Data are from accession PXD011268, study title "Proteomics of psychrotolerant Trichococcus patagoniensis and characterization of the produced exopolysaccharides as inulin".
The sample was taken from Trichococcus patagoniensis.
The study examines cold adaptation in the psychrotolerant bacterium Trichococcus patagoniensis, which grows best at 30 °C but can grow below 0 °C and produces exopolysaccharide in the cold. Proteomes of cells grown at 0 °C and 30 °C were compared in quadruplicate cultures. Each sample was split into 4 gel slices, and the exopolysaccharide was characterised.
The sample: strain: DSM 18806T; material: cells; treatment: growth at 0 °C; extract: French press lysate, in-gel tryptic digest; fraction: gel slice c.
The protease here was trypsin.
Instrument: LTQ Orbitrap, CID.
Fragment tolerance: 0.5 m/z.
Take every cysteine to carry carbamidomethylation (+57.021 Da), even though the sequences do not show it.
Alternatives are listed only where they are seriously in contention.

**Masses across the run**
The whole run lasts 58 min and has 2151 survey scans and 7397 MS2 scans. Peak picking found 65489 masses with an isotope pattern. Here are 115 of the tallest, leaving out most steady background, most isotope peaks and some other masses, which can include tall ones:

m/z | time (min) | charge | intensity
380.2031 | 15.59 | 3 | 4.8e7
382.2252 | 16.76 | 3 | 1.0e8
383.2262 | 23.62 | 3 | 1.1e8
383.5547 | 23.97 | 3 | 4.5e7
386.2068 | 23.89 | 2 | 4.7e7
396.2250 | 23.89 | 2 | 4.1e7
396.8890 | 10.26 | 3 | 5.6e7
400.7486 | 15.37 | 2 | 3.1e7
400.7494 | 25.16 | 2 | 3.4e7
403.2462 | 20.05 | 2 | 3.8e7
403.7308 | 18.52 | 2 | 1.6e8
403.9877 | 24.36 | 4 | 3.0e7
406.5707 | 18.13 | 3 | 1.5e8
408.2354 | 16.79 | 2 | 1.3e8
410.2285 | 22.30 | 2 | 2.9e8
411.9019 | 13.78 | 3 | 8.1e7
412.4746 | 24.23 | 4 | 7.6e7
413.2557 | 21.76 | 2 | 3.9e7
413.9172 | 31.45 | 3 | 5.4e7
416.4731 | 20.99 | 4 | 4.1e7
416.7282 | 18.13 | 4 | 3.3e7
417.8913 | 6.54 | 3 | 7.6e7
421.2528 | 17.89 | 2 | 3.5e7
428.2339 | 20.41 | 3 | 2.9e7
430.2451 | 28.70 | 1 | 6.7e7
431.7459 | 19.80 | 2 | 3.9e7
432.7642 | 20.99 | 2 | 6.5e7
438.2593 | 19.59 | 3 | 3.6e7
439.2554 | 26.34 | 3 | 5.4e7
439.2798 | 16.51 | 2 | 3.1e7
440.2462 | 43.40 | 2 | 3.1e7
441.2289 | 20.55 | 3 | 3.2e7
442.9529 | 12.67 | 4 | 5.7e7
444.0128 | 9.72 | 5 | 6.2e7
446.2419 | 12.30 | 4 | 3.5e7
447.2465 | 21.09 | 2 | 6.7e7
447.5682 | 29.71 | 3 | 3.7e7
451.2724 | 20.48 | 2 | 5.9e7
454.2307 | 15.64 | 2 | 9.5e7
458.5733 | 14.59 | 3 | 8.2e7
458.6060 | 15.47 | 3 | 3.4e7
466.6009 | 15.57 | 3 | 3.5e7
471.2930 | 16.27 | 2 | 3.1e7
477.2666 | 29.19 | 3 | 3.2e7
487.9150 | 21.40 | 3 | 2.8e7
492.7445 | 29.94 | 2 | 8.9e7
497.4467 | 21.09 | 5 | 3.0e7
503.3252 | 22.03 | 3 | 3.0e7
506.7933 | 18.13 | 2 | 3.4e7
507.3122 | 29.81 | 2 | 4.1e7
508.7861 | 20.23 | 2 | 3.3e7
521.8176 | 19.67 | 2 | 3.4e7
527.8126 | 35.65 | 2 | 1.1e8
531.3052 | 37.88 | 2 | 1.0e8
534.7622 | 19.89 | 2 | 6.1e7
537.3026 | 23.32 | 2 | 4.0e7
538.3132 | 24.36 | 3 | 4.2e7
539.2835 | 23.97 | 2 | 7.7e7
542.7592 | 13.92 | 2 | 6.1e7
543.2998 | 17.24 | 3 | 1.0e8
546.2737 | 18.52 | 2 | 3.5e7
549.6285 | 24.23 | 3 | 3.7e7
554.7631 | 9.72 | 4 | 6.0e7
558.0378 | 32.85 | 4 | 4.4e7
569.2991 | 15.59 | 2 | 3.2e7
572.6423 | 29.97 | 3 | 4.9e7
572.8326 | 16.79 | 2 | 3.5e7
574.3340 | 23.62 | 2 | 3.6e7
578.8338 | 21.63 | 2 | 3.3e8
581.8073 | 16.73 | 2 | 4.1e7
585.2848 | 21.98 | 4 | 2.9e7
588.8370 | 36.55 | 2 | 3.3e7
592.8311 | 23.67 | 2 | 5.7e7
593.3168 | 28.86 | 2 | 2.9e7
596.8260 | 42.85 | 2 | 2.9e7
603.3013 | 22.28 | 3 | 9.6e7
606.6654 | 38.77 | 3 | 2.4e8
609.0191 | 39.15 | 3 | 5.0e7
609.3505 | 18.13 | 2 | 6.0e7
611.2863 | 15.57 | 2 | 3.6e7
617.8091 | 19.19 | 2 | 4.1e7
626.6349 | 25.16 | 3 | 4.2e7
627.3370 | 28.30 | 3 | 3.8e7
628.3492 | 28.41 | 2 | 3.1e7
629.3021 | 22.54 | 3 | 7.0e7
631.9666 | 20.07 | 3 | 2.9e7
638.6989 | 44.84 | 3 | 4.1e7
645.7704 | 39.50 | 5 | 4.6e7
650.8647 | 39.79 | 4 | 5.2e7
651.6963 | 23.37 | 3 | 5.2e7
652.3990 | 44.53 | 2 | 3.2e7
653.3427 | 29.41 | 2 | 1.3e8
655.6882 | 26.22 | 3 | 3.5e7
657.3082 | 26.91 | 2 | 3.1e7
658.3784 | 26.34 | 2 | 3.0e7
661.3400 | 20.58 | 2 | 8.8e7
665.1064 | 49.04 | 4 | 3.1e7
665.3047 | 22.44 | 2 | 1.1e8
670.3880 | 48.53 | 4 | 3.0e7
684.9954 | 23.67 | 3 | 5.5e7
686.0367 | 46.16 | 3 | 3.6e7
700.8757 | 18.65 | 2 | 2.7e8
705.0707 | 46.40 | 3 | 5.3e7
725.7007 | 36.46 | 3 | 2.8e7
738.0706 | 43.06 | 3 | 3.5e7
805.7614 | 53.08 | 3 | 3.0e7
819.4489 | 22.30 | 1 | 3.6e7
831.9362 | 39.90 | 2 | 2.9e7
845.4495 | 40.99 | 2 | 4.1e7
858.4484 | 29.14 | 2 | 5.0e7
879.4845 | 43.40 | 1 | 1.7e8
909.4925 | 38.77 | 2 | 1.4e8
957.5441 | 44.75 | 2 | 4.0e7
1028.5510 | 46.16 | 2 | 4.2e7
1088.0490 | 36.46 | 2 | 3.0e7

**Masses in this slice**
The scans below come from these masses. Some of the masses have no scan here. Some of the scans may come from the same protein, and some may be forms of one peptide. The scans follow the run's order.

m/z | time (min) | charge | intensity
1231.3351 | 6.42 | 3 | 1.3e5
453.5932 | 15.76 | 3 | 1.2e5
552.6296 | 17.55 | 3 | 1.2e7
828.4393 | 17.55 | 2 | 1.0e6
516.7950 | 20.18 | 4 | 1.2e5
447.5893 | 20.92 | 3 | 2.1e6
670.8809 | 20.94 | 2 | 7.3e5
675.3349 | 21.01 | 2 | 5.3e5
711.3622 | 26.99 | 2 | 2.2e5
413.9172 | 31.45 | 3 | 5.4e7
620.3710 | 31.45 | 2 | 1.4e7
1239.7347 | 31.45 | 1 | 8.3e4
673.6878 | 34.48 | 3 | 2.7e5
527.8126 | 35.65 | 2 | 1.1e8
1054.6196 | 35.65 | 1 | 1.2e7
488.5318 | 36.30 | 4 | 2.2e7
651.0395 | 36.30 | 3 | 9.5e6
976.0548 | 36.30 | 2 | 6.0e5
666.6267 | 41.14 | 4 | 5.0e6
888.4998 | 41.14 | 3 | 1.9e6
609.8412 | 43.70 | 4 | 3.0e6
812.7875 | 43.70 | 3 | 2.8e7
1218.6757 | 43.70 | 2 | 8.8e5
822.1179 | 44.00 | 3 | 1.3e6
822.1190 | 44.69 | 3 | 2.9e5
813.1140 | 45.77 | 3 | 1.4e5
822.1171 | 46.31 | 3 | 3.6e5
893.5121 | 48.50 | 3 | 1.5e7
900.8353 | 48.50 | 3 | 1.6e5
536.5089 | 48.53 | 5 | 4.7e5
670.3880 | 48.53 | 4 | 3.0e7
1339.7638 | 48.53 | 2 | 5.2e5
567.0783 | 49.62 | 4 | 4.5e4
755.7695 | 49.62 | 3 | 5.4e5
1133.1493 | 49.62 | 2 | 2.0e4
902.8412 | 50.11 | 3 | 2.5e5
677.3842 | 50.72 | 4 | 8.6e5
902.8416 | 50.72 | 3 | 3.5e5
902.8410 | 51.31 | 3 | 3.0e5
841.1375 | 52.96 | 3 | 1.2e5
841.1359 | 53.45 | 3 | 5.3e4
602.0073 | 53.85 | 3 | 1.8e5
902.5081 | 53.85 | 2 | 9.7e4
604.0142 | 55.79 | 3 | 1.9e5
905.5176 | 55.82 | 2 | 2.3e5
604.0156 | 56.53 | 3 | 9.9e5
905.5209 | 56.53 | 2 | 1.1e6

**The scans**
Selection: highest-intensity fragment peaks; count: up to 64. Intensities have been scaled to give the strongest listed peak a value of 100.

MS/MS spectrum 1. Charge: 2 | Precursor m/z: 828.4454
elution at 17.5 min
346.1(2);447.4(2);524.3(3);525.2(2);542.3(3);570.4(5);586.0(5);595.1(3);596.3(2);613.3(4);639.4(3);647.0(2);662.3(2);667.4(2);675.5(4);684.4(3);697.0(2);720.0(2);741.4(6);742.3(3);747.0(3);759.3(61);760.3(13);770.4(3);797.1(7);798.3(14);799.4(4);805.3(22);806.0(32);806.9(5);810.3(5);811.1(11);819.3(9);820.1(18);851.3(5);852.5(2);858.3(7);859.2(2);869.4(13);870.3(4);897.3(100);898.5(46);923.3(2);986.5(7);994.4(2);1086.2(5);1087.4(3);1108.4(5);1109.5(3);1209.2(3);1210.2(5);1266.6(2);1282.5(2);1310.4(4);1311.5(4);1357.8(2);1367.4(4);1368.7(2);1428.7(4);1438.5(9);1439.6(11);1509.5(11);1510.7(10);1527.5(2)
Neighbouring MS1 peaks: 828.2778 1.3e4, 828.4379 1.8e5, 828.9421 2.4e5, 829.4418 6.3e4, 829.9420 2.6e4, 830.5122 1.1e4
Fragment annotation: 346.1 [y4], 662.3 [y7 +NTT], 759.3 [y8 +P], 858.3 [y9 +V], 1428.7 [y15], 798.3 [b8], 897.3 [b9 +V], 994.4 [b10 +P], 1108.4 [b11 +N], 1310.4 [b13 +TT], 1367.4 [b14 +G], 1438.5 [b15 +A], 1509.5 [b16 +A], 869.4 [a9], 819.3 [precursor-H2O++], 760.3 [y8 isotope], 799.4 [b8 isotope], 859.2 [y9 isotope], 898.5 [b9 isotope], 1109.5 [b11 isotope], 1311.5 [b13 isotope]
Peptide call: ARAAAES[Formyl]IVPNTTGAAK
Estimated probability: 0.85

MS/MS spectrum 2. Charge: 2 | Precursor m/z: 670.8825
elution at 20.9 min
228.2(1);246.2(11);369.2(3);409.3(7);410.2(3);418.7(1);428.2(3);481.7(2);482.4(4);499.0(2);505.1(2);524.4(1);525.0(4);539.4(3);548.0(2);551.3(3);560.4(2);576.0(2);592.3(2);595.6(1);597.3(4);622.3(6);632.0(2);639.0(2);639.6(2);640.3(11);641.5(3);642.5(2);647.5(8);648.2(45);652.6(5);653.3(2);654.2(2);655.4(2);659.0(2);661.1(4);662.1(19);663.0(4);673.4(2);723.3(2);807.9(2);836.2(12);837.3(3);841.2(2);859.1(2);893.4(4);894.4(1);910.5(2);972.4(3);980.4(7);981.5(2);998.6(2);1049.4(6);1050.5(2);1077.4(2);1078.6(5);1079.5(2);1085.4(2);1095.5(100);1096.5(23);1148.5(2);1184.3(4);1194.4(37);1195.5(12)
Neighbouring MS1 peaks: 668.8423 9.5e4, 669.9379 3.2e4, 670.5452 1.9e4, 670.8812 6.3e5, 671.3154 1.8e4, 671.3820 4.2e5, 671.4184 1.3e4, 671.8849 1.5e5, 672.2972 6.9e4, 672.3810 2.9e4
Fragment annotation: 246.2 [y2 +VK], 505.1 [y5 +GSD], 673.4 [y7 +PA], 972.4 [y10 +LS[Formyl]A], 1085.4 [y11 +L], 369.2 [b3 +RVL], 482.4 [b4 +L], 597.3 [b5 +S[Formyl]], 836.2 [b8 +APA], 893.4 [b9 +G], 980.4 [b10 +S], 1095.5 [b11 +D], 1194.4 [b12 +V], 655.4 [y7-H2O], 1078.6 [b11-NH3], 640.3 [a6], 662.1 [precursor-H2O++], 837.3 [b8 isotope], 894.4 [b9 isotope], 981.5 [b10 isotope], 1079.5 [b11-NH3 isotope], 1096.5 [b11 isotope], 1195.5 [b12 isotope]
Peptide call: RVLLS[Formyl]APAGSDVK
Estimated probability: 0.85

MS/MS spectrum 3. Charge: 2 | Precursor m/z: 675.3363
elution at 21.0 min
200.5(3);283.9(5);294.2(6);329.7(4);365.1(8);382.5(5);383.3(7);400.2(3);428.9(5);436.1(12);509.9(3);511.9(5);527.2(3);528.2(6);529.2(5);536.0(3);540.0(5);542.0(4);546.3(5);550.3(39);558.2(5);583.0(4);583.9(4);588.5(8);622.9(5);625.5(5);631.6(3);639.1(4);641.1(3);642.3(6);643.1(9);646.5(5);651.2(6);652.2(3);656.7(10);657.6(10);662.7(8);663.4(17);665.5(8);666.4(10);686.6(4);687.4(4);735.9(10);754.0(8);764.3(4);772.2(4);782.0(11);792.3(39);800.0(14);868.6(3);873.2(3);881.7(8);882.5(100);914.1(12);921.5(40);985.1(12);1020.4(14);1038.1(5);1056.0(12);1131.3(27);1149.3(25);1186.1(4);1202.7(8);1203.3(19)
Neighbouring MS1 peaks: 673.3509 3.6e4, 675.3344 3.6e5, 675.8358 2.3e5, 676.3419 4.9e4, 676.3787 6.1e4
Fragment annotation: 294.2 [y2 +M[Oxidation]K], 365.1 [y3 +A], 436.1 [y4 +A], 550.3 [y5 +N], 663.4 [y6 +I], 792.3 [y7 +E], 921.5 [y8 +E], 1020.4 [y9 +V], 1149.3 [y10 +T[Formyl]], 558.2 [b5], 687.4 [b6 +E], 914.1 [b8 +IN], 985.1 [b9 +A], 1203.3 [b11 +AM[Oxidation]], 1131.3 [y10-H2O], 540.0 [b5-H2O], 666.4 [precursor-H2O++]
Peptide call: TVT[Formyl]VEEINAAM[Oxidation]K
Estimated probability: 0.85

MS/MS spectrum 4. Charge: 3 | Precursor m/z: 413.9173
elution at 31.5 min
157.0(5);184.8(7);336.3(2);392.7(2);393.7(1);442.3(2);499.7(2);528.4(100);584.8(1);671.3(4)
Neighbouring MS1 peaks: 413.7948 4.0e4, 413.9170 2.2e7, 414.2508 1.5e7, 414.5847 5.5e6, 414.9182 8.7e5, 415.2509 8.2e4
Fragment annotation: 671.3 [y6], 442.3 [y8++ +VL], 499.7 [y9++ +D], 528.4 [y10++ +G], 157.0 [a2]
Peptide call: AIGDVLPELKGK
Estimated probability: 0.99

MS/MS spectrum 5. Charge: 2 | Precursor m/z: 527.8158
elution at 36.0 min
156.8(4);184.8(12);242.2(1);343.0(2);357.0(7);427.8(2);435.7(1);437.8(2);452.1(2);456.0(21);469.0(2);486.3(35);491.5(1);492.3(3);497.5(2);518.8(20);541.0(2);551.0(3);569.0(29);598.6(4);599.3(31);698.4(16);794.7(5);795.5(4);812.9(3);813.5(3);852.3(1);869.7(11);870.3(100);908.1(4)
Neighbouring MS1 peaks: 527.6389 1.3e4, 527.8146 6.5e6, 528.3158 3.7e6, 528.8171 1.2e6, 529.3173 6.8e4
Fragment annotation: 486.3 [y4], 599.3 [y5 +L], 698.4 [y6 +V], 813.5 [y7 +D], 870.3 [y8 +G], 492.3 [y9++ +I], 184.8 [b2 +AI], 357.0 [b4 +GD], 456.0 [b5 +V], 569.0 [b6 +L], 908.1 [b9 +PEL], 852.3 [y8-H2O], 551.0 [b6-H2O], 156.8 [a2], 518.8 [precursor-H2O++]
Peptide call: AIGDVLPELK
Estimated probability: 0.99

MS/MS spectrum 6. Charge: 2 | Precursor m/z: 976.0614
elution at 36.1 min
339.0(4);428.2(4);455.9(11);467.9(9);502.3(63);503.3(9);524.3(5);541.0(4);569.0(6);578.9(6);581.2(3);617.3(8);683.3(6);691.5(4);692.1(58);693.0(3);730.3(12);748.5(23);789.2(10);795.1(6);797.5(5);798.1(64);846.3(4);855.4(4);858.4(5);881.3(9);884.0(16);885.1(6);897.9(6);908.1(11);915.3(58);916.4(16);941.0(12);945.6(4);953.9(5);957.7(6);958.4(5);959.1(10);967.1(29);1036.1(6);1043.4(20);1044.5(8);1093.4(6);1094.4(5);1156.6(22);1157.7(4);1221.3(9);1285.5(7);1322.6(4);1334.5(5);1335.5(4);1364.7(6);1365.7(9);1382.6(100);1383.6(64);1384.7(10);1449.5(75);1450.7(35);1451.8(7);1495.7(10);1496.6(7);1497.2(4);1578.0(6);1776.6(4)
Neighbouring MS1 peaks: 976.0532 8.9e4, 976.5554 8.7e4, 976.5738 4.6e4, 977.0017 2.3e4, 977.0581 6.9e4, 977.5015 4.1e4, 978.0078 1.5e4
Relative to scan 4, the neutral mass is about 711.38 Da heavier. Moved by the same mass, divided by the ion's charge: that scan's y6 to 1382.6 (y13 here), y8++ to 798.1 (y15++ here), y9++ to 855.4 (y16++ here), y10++ to 884.0 (y17++ here).
Fragment annotation: 502.3 [y5], 617.3 [y6 +D], 730.3 [y7 +L], 858.4 [y8 +K], 915.3 [y9 +G], 1043.4 [y10 +K], 1156.6 [y11 +L], 578.9 [y11++], 1285.5 [y12 +E], 1382.6 [y13 +P], 692.1 [y13++], 1495.7 [y14 +L], 748.5 [y14++], 798.1 [y15++ +V], 855.4 [y16++ +D], 884.0 [y17++ +G], 941.0 [y18++ +I], 455.9 [b5], 908.1 [b9], 1093.4 [b11 +KG], 1334.5 [b13 +KL], 1449.5 [b14 +D], 1364.7 [y13-H2O], 1365.7 [y13-NH3], 339.0 [b4-H2O], 789.2 [y15-H2O++ or b16++], 967.1 [precursor-H2O++], 503.3 [y5 isotope], 916.4 [y9 isotope], 1044.5 [y10 isotope], 1094.4 [b11 isotope], 1157.7 [y11 isotope], 1335.5 [b13 isotope], 1383.6 [y13 isotope], 1496.6 [y14 isotope]
Peptide call: AIGDVLPELKGKLDGAAQR
Estimated probability: 0.99

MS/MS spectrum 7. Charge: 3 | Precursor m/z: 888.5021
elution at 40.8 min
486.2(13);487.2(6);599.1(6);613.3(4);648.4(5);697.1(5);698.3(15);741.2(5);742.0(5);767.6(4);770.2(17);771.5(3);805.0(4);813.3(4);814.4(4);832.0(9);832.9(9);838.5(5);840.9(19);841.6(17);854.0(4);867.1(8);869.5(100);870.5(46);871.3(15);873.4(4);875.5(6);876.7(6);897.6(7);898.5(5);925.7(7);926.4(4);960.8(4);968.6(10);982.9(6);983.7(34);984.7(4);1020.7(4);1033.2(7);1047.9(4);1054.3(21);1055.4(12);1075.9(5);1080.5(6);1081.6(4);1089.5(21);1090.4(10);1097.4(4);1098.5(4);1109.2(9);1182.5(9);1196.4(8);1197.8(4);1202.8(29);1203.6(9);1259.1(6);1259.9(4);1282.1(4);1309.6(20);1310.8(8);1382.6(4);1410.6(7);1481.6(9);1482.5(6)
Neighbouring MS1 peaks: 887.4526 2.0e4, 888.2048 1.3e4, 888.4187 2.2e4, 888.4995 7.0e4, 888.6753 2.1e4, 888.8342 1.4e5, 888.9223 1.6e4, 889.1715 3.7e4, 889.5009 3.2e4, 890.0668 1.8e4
Relative to scan 5, this peptide measures about 1608.87 Da heavier. Shared peaks include scan 5's y4, y6 and y7.
Fragment annotation: 486.2 [y4], 698.3 [y6 +VL], 813.3 [y7 +D], 1054.3 [y10 +AIG], 1182.5 [y11 +K], 770.2 [b8], 869.5 [b9 +V], 1080.5 [b11 +PN], 1410.6 [b15], 1481.6 [b16 +A], 1033.2 [b22++], 1089.5 [b23++ +L], 1202.8 [b25++ +PE], 1259.1 [b26++ +L], 832.0 [b18-H2O++], 983.7 [b21++ or y9], 1055.4 [y10 isotope], 1081.6 [b11 isotope], 1482.5 [b16 isotope]
Peptide call: ARAAAESIVPNTTGAAKAIGDVLPELK
Estimated probability: 0.99

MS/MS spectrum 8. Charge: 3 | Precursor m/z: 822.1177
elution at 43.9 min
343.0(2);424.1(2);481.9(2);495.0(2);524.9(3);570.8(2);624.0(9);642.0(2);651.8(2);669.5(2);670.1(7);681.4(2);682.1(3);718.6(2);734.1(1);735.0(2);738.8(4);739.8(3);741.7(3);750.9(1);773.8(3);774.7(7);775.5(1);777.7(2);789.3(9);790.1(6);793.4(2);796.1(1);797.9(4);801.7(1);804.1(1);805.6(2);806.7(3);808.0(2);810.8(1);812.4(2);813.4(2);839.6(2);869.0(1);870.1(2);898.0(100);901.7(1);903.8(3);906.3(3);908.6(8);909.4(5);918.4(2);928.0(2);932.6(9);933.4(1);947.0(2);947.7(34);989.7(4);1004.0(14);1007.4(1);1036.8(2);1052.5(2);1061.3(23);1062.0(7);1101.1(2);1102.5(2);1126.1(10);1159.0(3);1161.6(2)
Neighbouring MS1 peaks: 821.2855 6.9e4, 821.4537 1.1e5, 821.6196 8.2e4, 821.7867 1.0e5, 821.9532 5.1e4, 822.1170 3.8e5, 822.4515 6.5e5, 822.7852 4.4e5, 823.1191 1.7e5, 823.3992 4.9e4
Fragment annotation: 898.0 [y18++], 947.7 [y19++ +V], 1004.0 [y20++ +I], 1061.3 [y21++ +S[Formyl]], 1126.1 [y22++ +E], 343.0 [b4], 570.8 [b12++], 797.9 [b17++], 789.3 [b17-H2O++]
Peptide call: AAAES[Formyl]IVPNTTGAAKAIGDVLPELK
Estimated probability: 0.40

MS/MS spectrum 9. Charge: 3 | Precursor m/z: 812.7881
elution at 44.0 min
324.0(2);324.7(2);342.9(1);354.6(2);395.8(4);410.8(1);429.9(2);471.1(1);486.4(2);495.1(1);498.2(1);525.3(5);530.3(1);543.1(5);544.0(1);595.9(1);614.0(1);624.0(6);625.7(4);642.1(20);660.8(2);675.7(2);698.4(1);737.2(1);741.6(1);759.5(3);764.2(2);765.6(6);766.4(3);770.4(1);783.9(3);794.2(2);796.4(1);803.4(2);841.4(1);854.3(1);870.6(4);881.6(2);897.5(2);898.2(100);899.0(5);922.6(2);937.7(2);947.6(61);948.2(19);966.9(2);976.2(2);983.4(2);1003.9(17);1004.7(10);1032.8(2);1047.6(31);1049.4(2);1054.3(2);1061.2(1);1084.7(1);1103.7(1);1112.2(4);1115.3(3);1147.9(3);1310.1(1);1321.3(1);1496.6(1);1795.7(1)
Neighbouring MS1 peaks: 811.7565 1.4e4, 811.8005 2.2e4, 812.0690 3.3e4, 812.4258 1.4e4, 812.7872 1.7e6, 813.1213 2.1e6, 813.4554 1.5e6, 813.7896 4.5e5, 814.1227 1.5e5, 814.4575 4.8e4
Compared with scan 7, the neutral mass is about 227.14 Da lighter. Moved by the same mass, divided by the ion's charge: scan 7's b8 to 543.1 (b6 here), b9 to 642.1 (b7 here), b23++ to 976.2 (b21++ here).
Fragment annotation: 898.2 [y18++], 947.6 [y19++ +V], 1003.9 [y20++ +I], 1047.6 [y21++ +S], 1147.9 [y23++ +AE], 765.6 [y23+++], 543.1 [b6], 642.1 [b7 +V], 976.2 [b21++], 525.3 [b6-H2O], 624.0 [b7-H2O], 966.9 [b21-H2O++], 544.0 [b6 isotope]
Peptide call: AAAESIVPNTTGAAKAIGDVLPELK
Estimated probability: 0.99

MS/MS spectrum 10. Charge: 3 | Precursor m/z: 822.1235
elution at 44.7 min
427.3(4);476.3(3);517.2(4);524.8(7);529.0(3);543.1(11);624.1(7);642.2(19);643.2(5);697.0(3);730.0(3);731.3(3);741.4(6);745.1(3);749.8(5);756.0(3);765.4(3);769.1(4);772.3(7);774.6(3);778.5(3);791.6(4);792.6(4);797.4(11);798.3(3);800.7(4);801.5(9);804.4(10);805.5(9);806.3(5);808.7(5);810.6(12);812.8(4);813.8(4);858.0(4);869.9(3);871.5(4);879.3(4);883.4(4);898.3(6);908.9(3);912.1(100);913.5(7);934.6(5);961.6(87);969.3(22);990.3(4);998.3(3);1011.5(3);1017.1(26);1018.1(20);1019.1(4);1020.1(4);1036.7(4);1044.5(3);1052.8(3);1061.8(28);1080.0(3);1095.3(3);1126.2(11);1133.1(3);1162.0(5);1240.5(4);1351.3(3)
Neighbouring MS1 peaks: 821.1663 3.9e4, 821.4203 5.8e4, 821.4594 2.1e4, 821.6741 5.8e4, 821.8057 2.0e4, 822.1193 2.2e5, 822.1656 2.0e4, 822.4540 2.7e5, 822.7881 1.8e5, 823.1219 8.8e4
Fragment annotation: none made
Peptide call: unassigned

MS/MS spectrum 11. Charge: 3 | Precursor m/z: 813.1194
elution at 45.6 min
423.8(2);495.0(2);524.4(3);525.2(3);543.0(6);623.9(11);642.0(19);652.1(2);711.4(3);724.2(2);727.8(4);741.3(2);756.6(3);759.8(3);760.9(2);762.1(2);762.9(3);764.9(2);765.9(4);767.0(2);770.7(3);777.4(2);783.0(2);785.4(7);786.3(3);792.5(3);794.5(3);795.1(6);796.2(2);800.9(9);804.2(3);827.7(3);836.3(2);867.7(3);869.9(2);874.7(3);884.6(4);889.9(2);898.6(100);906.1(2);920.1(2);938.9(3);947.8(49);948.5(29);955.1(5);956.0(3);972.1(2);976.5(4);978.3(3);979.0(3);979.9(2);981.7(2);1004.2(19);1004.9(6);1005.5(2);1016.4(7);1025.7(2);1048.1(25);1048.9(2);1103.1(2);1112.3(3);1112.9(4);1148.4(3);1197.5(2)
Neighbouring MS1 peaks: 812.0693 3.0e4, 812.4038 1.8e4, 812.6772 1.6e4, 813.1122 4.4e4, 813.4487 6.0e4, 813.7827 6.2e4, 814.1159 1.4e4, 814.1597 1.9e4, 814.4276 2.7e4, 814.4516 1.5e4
Relative to scan 9, the neutral mass is about 0.99 Da heavier. The peaks in common include scan 9's b6, b7, b21++, y18++, y19++, y20++ and y21++.
Fragment annotation: 898.6 [y18++], 947.8 [y19++ +V], 1004.2 [y20++ +I], 1048.1 [y21++ +S], 543.0 [b6], 642.0 [b7 +V], 727.8 [b16++], 976.5 [b21++]
Peptide call: AAAESIVPN[Deamidated]TTGAAKAIGDVLPELK
Estimated probability: 0.85

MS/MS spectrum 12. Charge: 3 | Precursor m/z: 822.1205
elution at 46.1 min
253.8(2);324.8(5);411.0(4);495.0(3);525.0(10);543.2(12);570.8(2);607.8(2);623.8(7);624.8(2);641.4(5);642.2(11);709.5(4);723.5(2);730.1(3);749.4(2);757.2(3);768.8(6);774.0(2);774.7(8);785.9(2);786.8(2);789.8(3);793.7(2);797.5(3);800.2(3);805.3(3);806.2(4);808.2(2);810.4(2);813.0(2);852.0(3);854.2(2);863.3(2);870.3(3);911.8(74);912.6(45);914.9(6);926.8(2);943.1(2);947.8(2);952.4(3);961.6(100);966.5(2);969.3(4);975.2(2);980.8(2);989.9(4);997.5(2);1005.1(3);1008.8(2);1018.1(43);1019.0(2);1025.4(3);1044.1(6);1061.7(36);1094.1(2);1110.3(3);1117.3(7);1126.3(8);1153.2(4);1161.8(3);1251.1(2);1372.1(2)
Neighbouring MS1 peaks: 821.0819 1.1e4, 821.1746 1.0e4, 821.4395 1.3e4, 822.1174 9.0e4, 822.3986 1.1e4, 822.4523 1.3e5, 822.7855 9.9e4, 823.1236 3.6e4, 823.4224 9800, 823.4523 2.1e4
Fragment annotation: 911.8 [y18++], 961.6 [y19++ +V], 1018.1 [y20++ +I], 1061.7 [y21++ +S], 1126.3 [y22++ +E], 1161.8 [y23++ +A], 543.2 [b6], 966.5 [y9-NH3], 642.2 [b14++ or b7]
Peptide call: AAAESIVPNT[Formyl]TGAAKAIGDVLPELK
Estimated probability: 0.20
Other contenders: AAAESIVPNTT[Formyl]GAAKAIGDVLPELK 0.20
The site of the modification is ambiguous.

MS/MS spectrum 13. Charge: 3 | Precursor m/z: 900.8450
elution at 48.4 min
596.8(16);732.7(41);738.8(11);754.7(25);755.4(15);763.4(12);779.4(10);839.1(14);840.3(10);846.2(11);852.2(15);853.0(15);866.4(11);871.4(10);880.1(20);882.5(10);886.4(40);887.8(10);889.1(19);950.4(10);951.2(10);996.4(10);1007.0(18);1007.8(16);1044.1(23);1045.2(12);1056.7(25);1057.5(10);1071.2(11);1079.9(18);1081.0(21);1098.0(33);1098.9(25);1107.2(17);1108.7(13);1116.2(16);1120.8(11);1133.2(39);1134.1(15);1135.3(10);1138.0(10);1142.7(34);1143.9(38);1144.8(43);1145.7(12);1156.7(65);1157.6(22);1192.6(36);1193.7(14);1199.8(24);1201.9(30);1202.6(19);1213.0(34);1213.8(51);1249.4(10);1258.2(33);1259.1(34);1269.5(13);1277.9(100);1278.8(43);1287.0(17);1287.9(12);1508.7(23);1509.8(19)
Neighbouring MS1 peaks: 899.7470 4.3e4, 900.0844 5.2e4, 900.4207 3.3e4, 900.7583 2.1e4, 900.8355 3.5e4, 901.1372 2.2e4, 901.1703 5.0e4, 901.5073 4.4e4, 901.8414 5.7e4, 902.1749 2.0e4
Fragment annotation: none made
Peptide call: no confident match

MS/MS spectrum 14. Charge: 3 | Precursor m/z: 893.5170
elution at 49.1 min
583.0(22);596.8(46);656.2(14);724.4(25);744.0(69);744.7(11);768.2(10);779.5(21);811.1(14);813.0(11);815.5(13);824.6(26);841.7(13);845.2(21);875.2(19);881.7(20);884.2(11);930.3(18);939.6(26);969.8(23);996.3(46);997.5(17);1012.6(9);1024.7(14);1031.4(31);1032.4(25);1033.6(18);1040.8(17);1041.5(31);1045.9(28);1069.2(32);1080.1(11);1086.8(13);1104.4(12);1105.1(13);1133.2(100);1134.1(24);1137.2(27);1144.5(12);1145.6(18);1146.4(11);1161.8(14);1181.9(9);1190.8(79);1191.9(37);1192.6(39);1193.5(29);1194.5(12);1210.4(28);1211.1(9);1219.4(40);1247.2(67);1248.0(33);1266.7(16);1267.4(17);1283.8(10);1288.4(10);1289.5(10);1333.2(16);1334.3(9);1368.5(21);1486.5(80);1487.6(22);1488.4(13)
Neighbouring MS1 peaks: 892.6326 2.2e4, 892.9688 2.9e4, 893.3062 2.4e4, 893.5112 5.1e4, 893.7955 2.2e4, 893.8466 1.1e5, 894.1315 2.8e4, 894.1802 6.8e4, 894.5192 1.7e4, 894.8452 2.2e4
Fragment annotation: 930.3 [y8], 1031.4 [y9 +T], 1144.5 [y10 +L], 1288.4 [y12 +GS], 1486.5 [y14 +PT], 744.0 [y14++], 841.7 [y16++ +PV], 969.8 [y18++ +RV], 1033.6 [y19++ +Q], 1069.2 [y20++ +A], 1104.4 [y21++ +A], 1133.2 [y22++ +G], 1190.8 [y23++ +D], 1247.2 [y24++ +L], 1192.6 [b12], 596.8 [b12++], 1289.5 [b13 +P], 724.4 [b15++ +TG], 768.2 [b16++ +S], 824.6 [b17++ +L], 875.2 [b18++ +T], 939.6 [b19++ +E], 1045.9 [b21++ +LV], 1145.6 [b23++ +TV], 1266.7 [b25++ +LE], 815.5 [b17-H2O++], 996.3 [b10 or b20++], 1032.4 [y9 isotope], 1193.5 [b12 isotope], 1487.6 [y14 isotope]
Peptide call: GKLDGAAQRVPVPTGSLTELVTVLEK
Estimated probability: 0.99

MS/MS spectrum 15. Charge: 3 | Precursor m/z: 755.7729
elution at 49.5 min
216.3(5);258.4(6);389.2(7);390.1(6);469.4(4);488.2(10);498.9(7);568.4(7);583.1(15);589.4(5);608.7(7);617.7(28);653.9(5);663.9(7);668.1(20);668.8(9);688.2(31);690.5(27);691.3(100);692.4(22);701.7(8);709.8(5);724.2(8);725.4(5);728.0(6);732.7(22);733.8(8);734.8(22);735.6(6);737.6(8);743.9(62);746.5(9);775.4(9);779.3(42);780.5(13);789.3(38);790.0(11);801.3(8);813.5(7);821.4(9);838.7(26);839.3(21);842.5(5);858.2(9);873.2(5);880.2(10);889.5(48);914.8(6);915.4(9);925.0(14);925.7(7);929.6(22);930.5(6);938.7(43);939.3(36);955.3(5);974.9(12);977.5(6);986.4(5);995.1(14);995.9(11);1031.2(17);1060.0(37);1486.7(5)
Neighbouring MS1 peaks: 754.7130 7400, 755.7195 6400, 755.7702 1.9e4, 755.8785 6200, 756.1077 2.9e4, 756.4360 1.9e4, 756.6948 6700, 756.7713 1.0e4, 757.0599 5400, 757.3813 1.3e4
Compared with scan 14, the neutral mass is about 413.23 Da lighter. Recurring here: that scan's y9, y14 and y14++. Shifted by that mass, divided by the ion's charge: scan 14's b12 to 779.3 (b8 here), b17++ to 617.7 (b13++ here), b19++ to 732.7 (b15++ here), b23++ to 938.7 (b19++ here), b25++ to 1060.0 (b21++ here).
Fragment annotation: 389.2 [y3 +LEK], 488.2 [y4 +V], 589.4 [y5 +T], 688.2 [y6 +V], 801.3 [y7 +L], 1031.2 [y9 +TE], 1486.7 [y14], 743.9 [y14++], 583.1 [b6], 779.3 [b8 +PV], 977.5 [b10 +PT], 617.7 [b13++ +GSL], 668.1 [b14++ +T], 732.7 [b15++ +E], 789.3 [b16++ +L], 838.7 [b17++ +V], 889.5 [b18++ +T], 938.7 [b19++ +V], 1060.0 [b21++ +LE], 734.8 [y14-H2O++], 608.7 [b13-H2O++], 986.4 [b20-H2O++], 780.5 [b8 isotope]
Peptide call: GAAQRVPVPTGSLTELVTVLEK
Estimated probability: 0.99

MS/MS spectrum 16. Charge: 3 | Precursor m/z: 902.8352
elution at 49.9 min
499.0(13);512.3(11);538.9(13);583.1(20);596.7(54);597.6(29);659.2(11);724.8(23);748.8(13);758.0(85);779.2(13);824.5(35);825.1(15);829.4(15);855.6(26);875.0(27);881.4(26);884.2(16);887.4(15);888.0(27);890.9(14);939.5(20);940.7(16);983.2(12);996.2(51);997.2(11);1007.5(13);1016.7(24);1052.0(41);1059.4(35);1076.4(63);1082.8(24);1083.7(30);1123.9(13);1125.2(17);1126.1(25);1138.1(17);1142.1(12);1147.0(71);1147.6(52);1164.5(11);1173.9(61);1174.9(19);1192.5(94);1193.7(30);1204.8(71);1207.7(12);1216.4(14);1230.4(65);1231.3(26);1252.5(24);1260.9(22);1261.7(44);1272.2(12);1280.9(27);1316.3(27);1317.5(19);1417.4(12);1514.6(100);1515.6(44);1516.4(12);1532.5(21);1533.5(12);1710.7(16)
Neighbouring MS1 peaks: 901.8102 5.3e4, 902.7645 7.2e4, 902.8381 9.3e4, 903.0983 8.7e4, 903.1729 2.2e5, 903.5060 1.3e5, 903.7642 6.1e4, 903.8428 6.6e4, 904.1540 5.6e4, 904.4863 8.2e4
Relative to scan 14, this peptide measures about 27.95 Da heavier. The peaks in common include that scan's b12, b12++, b17++, b18++ and b19++. Moved by the same mass, divided by the ion's charge: that scan's b25++ to 1280.9, y9 to 1059.4, y14 to 1514.6, y14++ to 758.0, y20++ to 1082.8.
Fragment annotation: 829.4 [y7], 1059.4 [y9 +TE], 1514.6 [y14], 758.0 [y14++], 1710.7 [y16 +PV], 983.2 [y18++ +RV], 1082.8 [y20++ +AQ], 1147.0 [y22++ +GA], 1204.8 [y23++ +D], 1261.7 [y24++ +L], 1192.5 [b12], 596.7 [b12++], 512.3 [b16+++], 824.5 [b17++ +L], 875.0 [b18++ +T], 939.5 [b19++ +E], 996.2 [b20++ +L], 1216.4 [b24++], 1280.9 [b25++ +E], 748.8 [y14-H2O++], 1076.4 [b11-NH3], 1193.7 [b12 isotope], 1515.6 [y14 isotope]
Peptide call: GKLDGAAQRVPVPTGSLTELVT[Formyl]VLEK
Estimated probability: 0.80

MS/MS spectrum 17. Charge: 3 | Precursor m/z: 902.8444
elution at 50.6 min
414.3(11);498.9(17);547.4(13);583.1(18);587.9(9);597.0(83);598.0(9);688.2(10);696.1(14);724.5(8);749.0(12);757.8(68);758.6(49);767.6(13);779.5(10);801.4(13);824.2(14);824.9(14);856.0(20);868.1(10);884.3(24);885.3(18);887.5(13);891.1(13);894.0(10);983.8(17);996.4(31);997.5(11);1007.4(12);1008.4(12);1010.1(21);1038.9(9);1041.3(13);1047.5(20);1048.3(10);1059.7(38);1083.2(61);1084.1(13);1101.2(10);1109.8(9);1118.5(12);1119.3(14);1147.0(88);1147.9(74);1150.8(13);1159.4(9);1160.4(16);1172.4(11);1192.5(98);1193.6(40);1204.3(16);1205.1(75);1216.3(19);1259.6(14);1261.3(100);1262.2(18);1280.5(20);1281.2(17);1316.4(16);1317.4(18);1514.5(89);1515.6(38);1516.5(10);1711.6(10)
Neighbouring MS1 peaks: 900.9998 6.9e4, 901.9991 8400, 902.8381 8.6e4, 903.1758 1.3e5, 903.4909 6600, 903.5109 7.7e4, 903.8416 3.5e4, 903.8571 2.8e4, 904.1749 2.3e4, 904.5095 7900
Relative to scan 14, the neutral mass is about 27.98 Da heavier. Recurring here: scan 14's b12, b12++, b15++ and b17++. Shifted by that mass, divided by the ion's charge: scan 14's b21++ to 1059.7, b23++ to 1159.4, b25++ to 1280.5, y10 to 1172.4, y14 to 1514.5.
Fragment annotation: 688.2 [y6], 801.4 [y7 +L], 1172.4 [y10 +LT[Formyl]E], 1259.6 [y11 +S], 1514.5 [y14 +PTG], 757.8 [y14++], 856.0 [y16++ +PV], 983.8 [y18++ +RV], 1047.5 [y19++ +Q], 1083.2 [y20++ +A], 1118.5 [y21++ +A], 1147.0 [y22++ +G], 1205.1 [y23++ +D], 1261.3 [y24++ +L], 414.3 [b4], 996.4 [b10], 498.9 [b10++], 547.4 [b11++ +P], 1192.5 [b12 +V], 597.0 [b12++], 696.1 [b14++ +PT], 724.5 [b15++ +G], 824.9 [b17++ +SL], 1010.1 [b20++ +T[Formyl]EL], 1059.7 [b21++ +V], 1159.4 [b23++ +TV], 1216.3 [b24++ +L], 1280.5 [b25++ +E], 1316.4 [y12 or y25-H2O++], 997.5 [b10 isotope], 1193.6 [b12 isotope], 1515.6 [y14 isotope]
Peptide call: GKLDGAAQRVPVPTGSLT[Formyl]ELVTVLEK
Estimated probability: 0.85

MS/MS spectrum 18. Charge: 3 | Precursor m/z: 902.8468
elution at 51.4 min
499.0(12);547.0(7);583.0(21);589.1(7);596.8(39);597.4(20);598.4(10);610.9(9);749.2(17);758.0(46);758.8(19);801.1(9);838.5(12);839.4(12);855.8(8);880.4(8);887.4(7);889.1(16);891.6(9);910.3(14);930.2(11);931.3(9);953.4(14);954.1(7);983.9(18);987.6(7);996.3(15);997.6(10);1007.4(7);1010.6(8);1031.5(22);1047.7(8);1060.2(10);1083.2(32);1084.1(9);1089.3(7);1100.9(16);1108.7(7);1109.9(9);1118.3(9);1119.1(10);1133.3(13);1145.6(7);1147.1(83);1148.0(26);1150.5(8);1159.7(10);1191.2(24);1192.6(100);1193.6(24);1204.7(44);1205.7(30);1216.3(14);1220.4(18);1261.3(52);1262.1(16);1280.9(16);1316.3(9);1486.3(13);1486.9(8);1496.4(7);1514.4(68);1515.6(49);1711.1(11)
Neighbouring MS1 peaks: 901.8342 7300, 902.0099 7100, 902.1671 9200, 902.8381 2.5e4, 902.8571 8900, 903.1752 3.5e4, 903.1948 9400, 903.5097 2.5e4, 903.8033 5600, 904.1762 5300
The same precursor as scan 17. A modification may sit on another residue here, which would move the fragments between the two sites. Shared peaks include scan 17's y14++, y16++, y18++, y19++, y20++, y22++, y23++ and y24++.
Fragment annotation: 589.1 [y5], 930.2 [y8 +ELV], 1031.5 [y9 +T], 1514.4 [y14], 758.0 [y14++], 855.8 [y16++ +PV], 983.9 [y18++ +RV], 1047.7 [y19++ +Q], 1083.2 [y20++ +A], 1119.1 [y21++ +A], 1147.1 [y22++ +G], 1204.7 [y23++ +D], 1261.3 [y24++ +L], 996.3 [b10], 499.0 [b10++], 547.0 [b11++ +P], 1192.6 [b12 +V], 596.8 [b12++], 838.5 [b17++], 889.1 [b18++ +T], 953.4 [b19++ +E], 1159.7 [b23++], 1216.3 [b24++ +L], 1280.9 [b25++ +E], 1150.5 [b23-H2O++], 1193.6 [b12 isotope]
Peptide call: GKLDGAAQRVPVPTGS[Formyl]LTELVTVLEK
Estimated probability: 0.60
Other contenders: GKLDGAAQRVPVPT[Formyl]GSLTELVTVLEK 0.25
The site of the modification is ambiguous.

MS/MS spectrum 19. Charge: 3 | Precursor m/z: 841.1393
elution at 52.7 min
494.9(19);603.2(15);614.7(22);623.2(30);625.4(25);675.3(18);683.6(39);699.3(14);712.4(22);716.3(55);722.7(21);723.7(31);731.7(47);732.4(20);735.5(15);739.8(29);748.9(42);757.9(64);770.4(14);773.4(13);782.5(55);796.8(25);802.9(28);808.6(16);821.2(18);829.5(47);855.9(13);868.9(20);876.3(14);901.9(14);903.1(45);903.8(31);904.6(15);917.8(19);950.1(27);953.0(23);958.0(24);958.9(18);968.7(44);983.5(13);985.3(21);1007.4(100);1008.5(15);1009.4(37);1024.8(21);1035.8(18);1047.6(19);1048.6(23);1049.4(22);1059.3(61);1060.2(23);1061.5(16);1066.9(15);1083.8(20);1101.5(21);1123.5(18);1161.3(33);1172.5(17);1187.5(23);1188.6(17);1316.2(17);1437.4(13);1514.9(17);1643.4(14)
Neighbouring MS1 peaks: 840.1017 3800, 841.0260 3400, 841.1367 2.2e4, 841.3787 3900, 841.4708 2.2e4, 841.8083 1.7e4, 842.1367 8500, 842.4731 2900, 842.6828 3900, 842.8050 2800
Against scan 17, this peptide measures about 185.12 Da lighter. The peaks in common include that scan's y10, y14, y14++, y16++, y18++ and y19++. Moved by the same mass, divided by the ion's charge: that scan's b12 to 1007.4 (b10 here), b14++ to 603.2 (b12++ here), b23++ to 1066.9 (b21++ here), b24++ to 1123.5 (b22++ here).
Fragment annotation: 716.3 [y6], 829.5 [y7 +L], 1059.3 [y9 +TE], 1172.5 [y10 +L], 1514.9 [y14], 757.9 [y14++], 855.9 [y16++ +PV], 983.5 [y18++ +RV], 1047.6 [y19++ +Q], 712.4 [b7], 1007.4 [b10 +VPV], 603.2 [b12++ +PT], 675.3 [b14++ +GS], 731.7 [b15++ +L], 782.5 [b16++ +T], 903.1 [b18++ +EL], 953.0 [b19++ +V], 1066.9 [b21++ +T[Formyl]V], 1123.5 [b22++ +L], 699.3 [y6-NH3], 773.4 [b16-H2O++], 722.7 [b15-H2O++ or y20+++], 1008.5 [b10 isotope], 1060.2 [y9 isotope]
Peptide call: LDGAAQRVPVPTGSLTELVT[Formyl]VLEK
Estimated probability: 0.85

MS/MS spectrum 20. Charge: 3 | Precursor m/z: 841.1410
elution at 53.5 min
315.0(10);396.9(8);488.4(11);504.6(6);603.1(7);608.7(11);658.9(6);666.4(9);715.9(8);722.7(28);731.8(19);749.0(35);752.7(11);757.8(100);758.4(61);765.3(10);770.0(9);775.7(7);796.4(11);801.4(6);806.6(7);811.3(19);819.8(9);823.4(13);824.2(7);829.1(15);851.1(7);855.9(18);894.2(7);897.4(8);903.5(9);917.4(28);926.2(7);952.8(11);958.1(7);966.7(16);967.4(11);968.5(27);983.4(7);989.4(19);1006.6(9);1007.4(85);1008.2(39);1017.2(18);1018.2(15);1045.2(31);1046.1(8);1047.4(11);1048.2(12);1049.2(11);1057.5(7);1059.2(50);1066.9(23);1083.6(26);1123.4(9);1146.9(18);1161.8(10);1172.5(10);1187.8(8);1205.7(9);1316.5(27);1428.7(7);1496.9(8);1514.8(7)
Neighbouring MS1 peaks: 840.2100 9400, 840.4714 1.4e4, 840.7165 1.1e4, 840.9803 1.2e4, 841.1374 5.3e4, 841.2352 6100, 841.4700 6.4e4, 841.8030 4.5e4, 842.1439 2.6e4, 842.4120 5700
Same precursor as scan 19. A modification may sit on another residue here, which would move the fragments between the two sites. Recurring here: that scan's b22++, y9, y10, y14, y14++, y16++, y18++ and y19++.
Fragment annotation: 488.4 [y4], 801.4 [y7 +LVT], 1059.2 [y9 +T[Formyl]E], 1172.5 [y10 +L], 1316.5 [y12 +GS], 658.9 [y12++], 1514.8 [y14 +PT], 757.8 [y14++], 855.9 [y16++ +PV], 983.4 [y18++ +RV], 1047.4 [y19++ +Q], 1083.6 [y20++ +A], 1146.9 [y22++ +GA], 765.3 [y22+++], 811.3 [b8], 1007.4 [b10 +PV], 1205.7 [b12 +PT], 603.1 [b12++], 731.8 [b15++ +GSL], 796.4 [b16++ +T[Formyl]], 917.4 [b18++ +EL], 966.7 [b19++ +V], 1017.2 [b20++ +T], 1066.9 [b21++ +V], 1123.4 [b22++ +L], 749.0 [y14-H2O++], 989.4 [b10-H2O], 666.4 [b14-H2O++], 958.1 [b19-H2O++], 722.7 [y20+++ or b15-H2O++], 1008.2 [b10 isotope]
Peptide call: LDGAAQRVPVPTGSLT[Formyl]ELVTVLEK
Estimated probability: 0.70
Other contenders: LDGAAQRVPVPTGSLTELVT[Formyl]VLEK 0.15
The site of the modification is ambiguous.

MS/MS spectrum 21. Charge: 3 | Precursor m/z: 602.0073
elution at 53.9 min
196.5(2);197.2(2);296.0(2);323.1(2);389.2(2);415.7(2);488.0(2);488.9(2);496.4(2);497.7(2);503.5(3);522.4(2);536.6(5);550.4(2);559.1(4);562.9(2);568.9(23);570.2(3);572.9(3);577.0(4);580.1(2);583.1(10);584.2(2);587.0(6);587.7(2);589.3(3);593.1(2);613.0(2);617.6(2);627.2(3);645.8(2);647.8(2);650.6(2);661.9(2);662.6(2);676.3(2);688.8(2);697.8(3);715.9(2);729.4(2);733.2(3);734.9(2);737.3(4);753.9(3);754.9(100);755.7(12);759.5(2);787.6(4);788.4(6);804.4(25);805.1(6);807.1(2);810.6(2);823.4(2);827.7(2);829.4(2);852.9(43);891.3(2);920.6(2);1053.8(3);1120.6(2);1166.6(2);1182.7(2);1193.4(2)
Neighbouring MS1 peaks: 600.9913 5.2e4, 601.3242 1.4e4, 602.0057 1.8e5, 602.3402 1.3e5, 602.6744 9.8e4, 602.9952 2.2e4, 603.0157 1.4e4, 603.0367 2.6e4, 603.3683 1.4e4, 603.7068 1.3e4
Fragment annotation: 589.3 [y5], 1053.8 [y9], 754.9 [y14++], 804.4 [y15++ +V], 559.1 [b11++], 852.9 [y16++ or b9]
Peptide call: VPVPTGSLTELVTVLEK with a sodium ion in place of a proton (+21.982 Da) (unlocalised)
Estimated probability: 0.90

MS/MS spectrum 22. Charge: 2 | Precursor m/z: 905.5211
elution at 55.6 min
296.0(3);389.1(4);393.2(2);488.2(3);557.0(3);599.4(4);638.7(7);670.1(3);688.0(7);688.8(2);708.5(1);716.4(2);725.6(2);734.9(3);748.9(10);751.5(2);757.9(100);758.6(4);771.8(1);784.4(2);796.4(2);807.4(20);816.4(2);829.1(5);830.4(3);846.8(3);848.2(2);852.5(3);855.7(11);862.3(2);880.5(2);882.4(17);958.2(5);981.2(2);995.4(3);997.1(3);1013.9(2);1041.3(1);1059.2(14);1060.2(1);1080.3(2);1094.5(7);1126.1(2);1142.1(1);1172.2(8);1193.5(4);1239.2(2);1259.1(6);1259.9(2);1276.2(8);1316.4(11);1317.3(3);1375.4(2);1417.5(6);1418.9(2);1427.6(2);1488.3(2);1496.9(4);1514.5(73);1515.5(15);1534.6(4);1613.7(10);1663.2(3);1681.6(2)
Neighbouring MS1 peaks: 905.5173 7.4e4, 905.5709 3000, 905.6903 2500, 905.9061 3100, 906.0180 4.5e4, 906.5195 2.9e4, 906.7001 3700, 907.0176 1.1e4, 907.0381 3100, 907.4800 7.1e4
Against scan 19, this peptide measures about 711.37 Da lighter. The peaks in common include scan 19's y7, y9, y10, y14, y14++ and y16++. Shifted by that mass: scan 19's b10 to 296.0 (b3 here).
Fragment annotation: 389.1 [y3 +LEK], 488.2 [y4 +V], 829.1 [y7 +LVT[Formyl]], 958.2 [y8 +E], 1059.2 [y9 +T], 1172.2 [y10 +L], 1316.4 [y12 +GS], 1417.5 [y13 +T], 1514.5 [y14 +P], 757.9 [y14++], 1613.7 [y15 +V], 807.4 [y15++], 855.7 [y16++ +P], 296.0 [b3 +VPV], 393.2 [b4 +P], 981.2 [b10], 1094.5 [b11 +L], 1193.5 [b12 +V], 1534.6 [b15 +T[Formyl]VL], 1041.3 [y9-H2O], 748.9 [y14-H2O++], 846.8 [y16-H2O++], 1060.2 [y9 isotope], 1317.3 [y12 isotope], 1515.5 [y14 isotope]
Peptide call: VPVPTGSLTELVT[Formyl]VLEK
Estimated probability: 0.90

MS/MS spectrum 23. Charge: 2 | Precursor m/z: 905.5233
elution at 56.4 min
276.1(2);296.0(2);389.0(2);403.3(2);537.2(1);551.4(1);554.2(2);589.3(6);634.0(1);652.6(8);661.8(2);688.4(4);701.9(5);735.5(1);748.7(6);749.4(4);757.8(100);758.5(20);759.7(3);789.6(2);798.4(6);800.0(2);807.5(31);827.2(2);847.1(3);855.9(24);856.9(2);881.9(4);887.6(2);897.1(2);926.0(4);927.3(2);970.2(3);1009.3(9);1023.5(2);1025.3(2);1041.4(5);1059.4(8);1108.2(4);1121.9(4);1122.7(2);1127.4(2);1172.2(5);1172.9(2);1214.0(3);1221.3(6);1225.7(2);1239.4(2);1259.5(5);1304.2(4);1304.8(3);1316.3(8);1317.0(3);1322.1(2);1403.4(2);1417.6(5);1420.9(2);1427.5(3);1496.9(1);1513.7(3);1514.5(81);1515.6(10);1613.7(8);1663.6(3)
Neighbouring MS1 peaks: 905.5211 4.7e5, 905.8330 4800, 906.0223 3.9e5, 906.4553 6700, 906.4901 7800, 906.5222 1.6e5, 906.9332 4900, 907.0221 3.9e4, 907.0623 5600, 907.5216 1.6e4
The same precursor as scan 22. A modification may sit on another residue here, which would move the fragments between the two sites. Recurring here: scan 22's y9, y12, y13, y14, y14++, y15, y15++ and y16++.
Fragment annotation: 389.0 [y3 +LEK], 589.3 [y5 +TV], 688.4 [y6 +V], 1059.4 [y9 +T[Formyl]EL], 1259.5 [y11 +SL], 1316.3 [y12 +G], 1417.6 [y13 +T], 1514.5 [y14 +P], 757.8 [y14++], 1613.7 [y15 +V], 807.5 [y15++], 855.9 [y16++ +P], 1009.3 [b10], 1221.3 [b12 +LV], 1663.6 [b16], 1041.4 [y9-H2O], 798.4 [y15-H2O++], 1515.6 [y14 isotope]
Peptide call: VPVPTGSLT[Formyl]ELVTVLEK
Estimated probability: 0.85

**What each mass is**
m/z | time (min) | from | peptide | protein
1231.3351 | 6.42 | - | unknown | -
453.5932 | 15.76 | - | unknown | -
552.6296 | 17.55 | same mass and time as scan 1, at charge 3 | ARAAAES[Formyl]IVPNTTGAAK | Glyceraldehyde-3-phosphate dehydrogenase (A0A2T5IN64)
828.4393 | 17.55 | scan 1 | ARAAAES[Formyl]IVPNTTGAAK | Glyceraldehyde-3-phosphate dehydrogenase (A0A2T5IN64)
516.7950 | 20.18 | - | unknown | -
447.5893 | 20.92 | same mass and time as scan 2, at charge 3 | RVLLS[Formyl]APAGSDVK | Glyceraldehyde-3-phosphate dehydrogenase (A0A2T5IN64)
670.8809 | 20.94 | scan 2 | RVLLS[Formyl]APAGSDVK | Glyceraldehyde-3-phosphate dehydrogenase (A0A2T5IN64)
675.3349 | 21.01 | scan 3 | TVT[Formyl]VEEINAAM[Oxidation]K | Glyceraldehyde-3-phosphate dehydrogenase (A0A2T5IN64)
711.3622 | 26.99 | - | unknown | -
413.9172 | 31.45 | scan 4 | AIGDVLPELKGK | Glyceraldehyde-3-phosphate dehydrogenase (A0A2T5IN64)
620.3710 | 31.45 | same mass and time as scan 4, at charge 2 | AIGDVLPELKGK | Glyceraldehyde-3-phosphate dehydrogenase (A0A2T5IN64)
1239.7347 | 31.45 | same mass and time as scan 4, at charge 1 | AIGDVLPELKGK | Glyceraldehyde-3-phosphate dehydrogenase (A0A2T5IN64)
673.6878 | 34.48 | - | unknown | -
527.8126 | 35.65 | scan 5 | AIGDVLPELK | Glyceraldehyde-3-phosphate dehydrogenase (A0A2T5IN64)
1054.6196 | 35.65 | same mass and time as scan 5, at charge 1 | AIGDVLPELK | Glyceraldehyde-3-phosphate dehydrogenase (A0A2T5IN64)
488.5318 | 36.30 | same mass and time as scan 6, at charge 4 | AIGDVLPELKGKLDGAAQR | Glyceraldehyde-3-phosphate dehydrogenase (A0A2T5IN64)
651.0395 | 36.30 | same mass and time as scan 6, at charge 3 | AIGDVLPELKGKLDGAAQR | Glyceraldehyde-3-phosphate dehydrogenase (A0A2T5IN64)
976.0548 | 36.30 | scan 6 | AIGDVLPELKGKLDGAAQR | Glyceraldehyde-3-phosphate dehydrogenase (A0A2T5IN64)
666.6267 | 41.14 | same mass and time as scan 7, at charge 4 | ARAAAESIVPNTTGAAKAIGDVLPELK | Glyceraldehyde-3-phosphate dehydrogenase (A0A2T5IN64)
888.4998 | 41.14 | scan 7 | ARAAAESIVPNTTGAAKAIGDVLPELK | Glyceraldehyde-3-phosphate dehydrogenase (A0A2T5IN64)
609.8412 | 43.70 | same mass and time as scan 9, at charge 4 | AAAESIVPNTTGAAKAIGDVLPELK | Glyceraldehyde-3-phosphate dehydrogenase (A0A2T5IN64)
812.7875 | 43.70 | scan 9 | AAAESIVPNTTGAAKAIGDVLPELK | Glyceraldehyde-3-phosphate dehydrogenase (A0A2T5IN64)
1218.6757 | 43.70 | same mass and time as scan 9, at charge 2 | AAAESIVPNTTGAAKAIGDVLPELK | Glyceraldehyde-3-phosphate dehydrogenase (A0A2T5IN64)
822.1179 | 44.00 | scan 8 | AAAES[Formyl]IVPNTTGAAKAIGDVLPELK (only a guess) | Glyceraldehyde-3-phosphate dehydrogenase (A0A2T5IN64), if the peptide is right
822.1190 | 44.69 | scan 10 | unknown | -
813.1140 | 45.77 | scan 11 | AAAESIVPN[Deamidated]TTGAAKAIGDVLPELK | Glyceraldehyde-3-phosphate dehydrogenase (A0A2T5IN64)
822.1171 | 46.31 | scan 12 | AAAESIVPNT[Formyl]TGAAKAIGDVLPELK (only a guess) | Glyceraldehyde-3-phosphate dehydrogenase (A0A2T5IN64), if the peptide is right
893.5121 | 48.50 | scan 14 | GKLDGAAQRVPVPTGSLTELVTVLEK | Glyceraldehyde-3-phosphate dehydrogenase (A0A2T5IN64)
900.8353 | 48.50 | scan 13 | unknown | -
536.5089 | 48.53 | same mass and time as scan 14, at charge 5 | GKLDGAAQRVPVPTGSLTELVTVLEK | Glyceraldehyde-3-phosphate dehydrogenase (A0A2T5IN64)
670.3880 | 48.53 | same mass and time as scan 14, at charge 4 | GKLDGAAQRVPVPTGSLTELVTVLEK | Glyceraldehyde-3-phosphate dehydrogenase (A0A2T5IN64)
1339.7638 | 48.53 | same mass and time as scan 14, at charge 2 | GKLDGAAQRVPVPTGSLTELVTVLEK | Glyceraldehyde-3-phosphate dehydrogenase (A0A2T5IN64)
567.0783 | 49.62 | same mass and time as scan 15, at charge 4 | GAAQRVPVPTGSLTELVTVLEK | Glyceraldehyde-3-phosphate dehydrogenase (A0A2T5IN64)
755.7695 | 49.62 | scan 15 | GAAQRVPVPTGSLTELVTVLEK | Glyceraldehyde-3-phosphate dehydrogenase (A0A2T5IN64)
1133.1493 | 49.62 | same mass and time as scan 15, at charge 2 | GAAQRVPVPTGSLTELVTVLEK | Glyceraldehyde-3-phosphate dehydrogenase (A0A2T5IN64)
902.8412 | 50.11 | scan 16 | GKLDGAAQRVPVPTGSLTELVT[Formyl]VLEK (uncertain) | Glyceraldehyde-3-phosphate dehydrogenase (A0A2T5IN64), if the peptide is right
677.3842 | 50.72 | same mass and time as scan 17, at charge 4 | GKLDGAAQRVPVPTGSLT[Formyl]ELVTVLEK | Glyceraldehyde-3-phosphate dehydrogenase (A0A2T5IN64)
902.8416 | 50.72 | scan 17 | GKLDGAAQRVPVPTGSLT[Formyl]ELVTVLEK | Glyceraldehyde-3-phosphate dehydrogenase (A0A2T5IN64)
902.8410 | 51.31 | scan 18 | GKLDGAAQRVPVPTGS[Formyl]LTELVTVLEK (site uncertain) | Glyceraldehyde-3-phosphate dehydrogenase (A0A2T5IN64)
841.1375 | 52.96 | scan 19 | LDGAAQRVPVPTGSLTELVT[Formyl]VLEK | Glyceraldehyde-3-phosphate dehydrogenase (A0A2T5IN64)
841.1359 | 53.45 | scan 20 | LDGAAQRVPVPTGSLT[Formyl]ELVTVLEK (site uncertain) | Glyceraldehyde-3-phosphate dehydrogenase (A0A2T5IN64)
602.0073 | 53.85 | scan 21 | VPVPTGSLTELVTVLEK with a sodium ion in place of a proton (+21.982 Da) (unlocalised) | Glyceraldehyde-3-phosphate dehydrogenase (A0A2T5IN64)
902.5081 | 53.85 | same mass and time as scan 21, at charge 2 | VPVPTGSLTELVTVLEK and a sodium ion in place of a proton (+21.982 Da), position not fixed by the fragments | Glyceraldehyde-3-phosphate dehydrogenase (A0A2T5IN64)
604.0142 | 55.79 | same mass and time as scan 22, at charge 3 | VPVPTGSLTELVT[Formyl]VLEK | Glyceraldehyde-3-phosphate dehydrogenase (A0A2T5IN64)
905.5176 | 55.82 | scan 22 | VPVPTGSLTELVT[Formyl]VLEK | Glyceraldehyde-3-phosphate dehydrogenase (A0A2T5IN64)
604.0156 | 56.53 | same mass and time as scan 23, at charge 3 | VPVPTGSLT[Formyl]ELVTVLEK | Glyceraldehyde-3-phosphate dehydrogenase (A0A2T5IN64)
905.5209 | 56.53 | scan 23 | VPVPTGSLT[Formyl]ELVTVLEK | Glyceraldehyde-3-phosphate dehydrogenase (A0A2T5IN64)

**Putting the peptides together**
- Scans 1, 2, 3, 4, 5, 6, 7, 9, 11, 14, 15, 17, 18, 19, 20, 21, 22 and 23: 12 peptides of Glyceraldehyde-3-phosphate dehydrogenase (C8U37_105161, A0A2T5IN64). These scans cover residues 116-128 and 199-263 of its 333 residues. Scans 8, 12 and 16 may belong here too.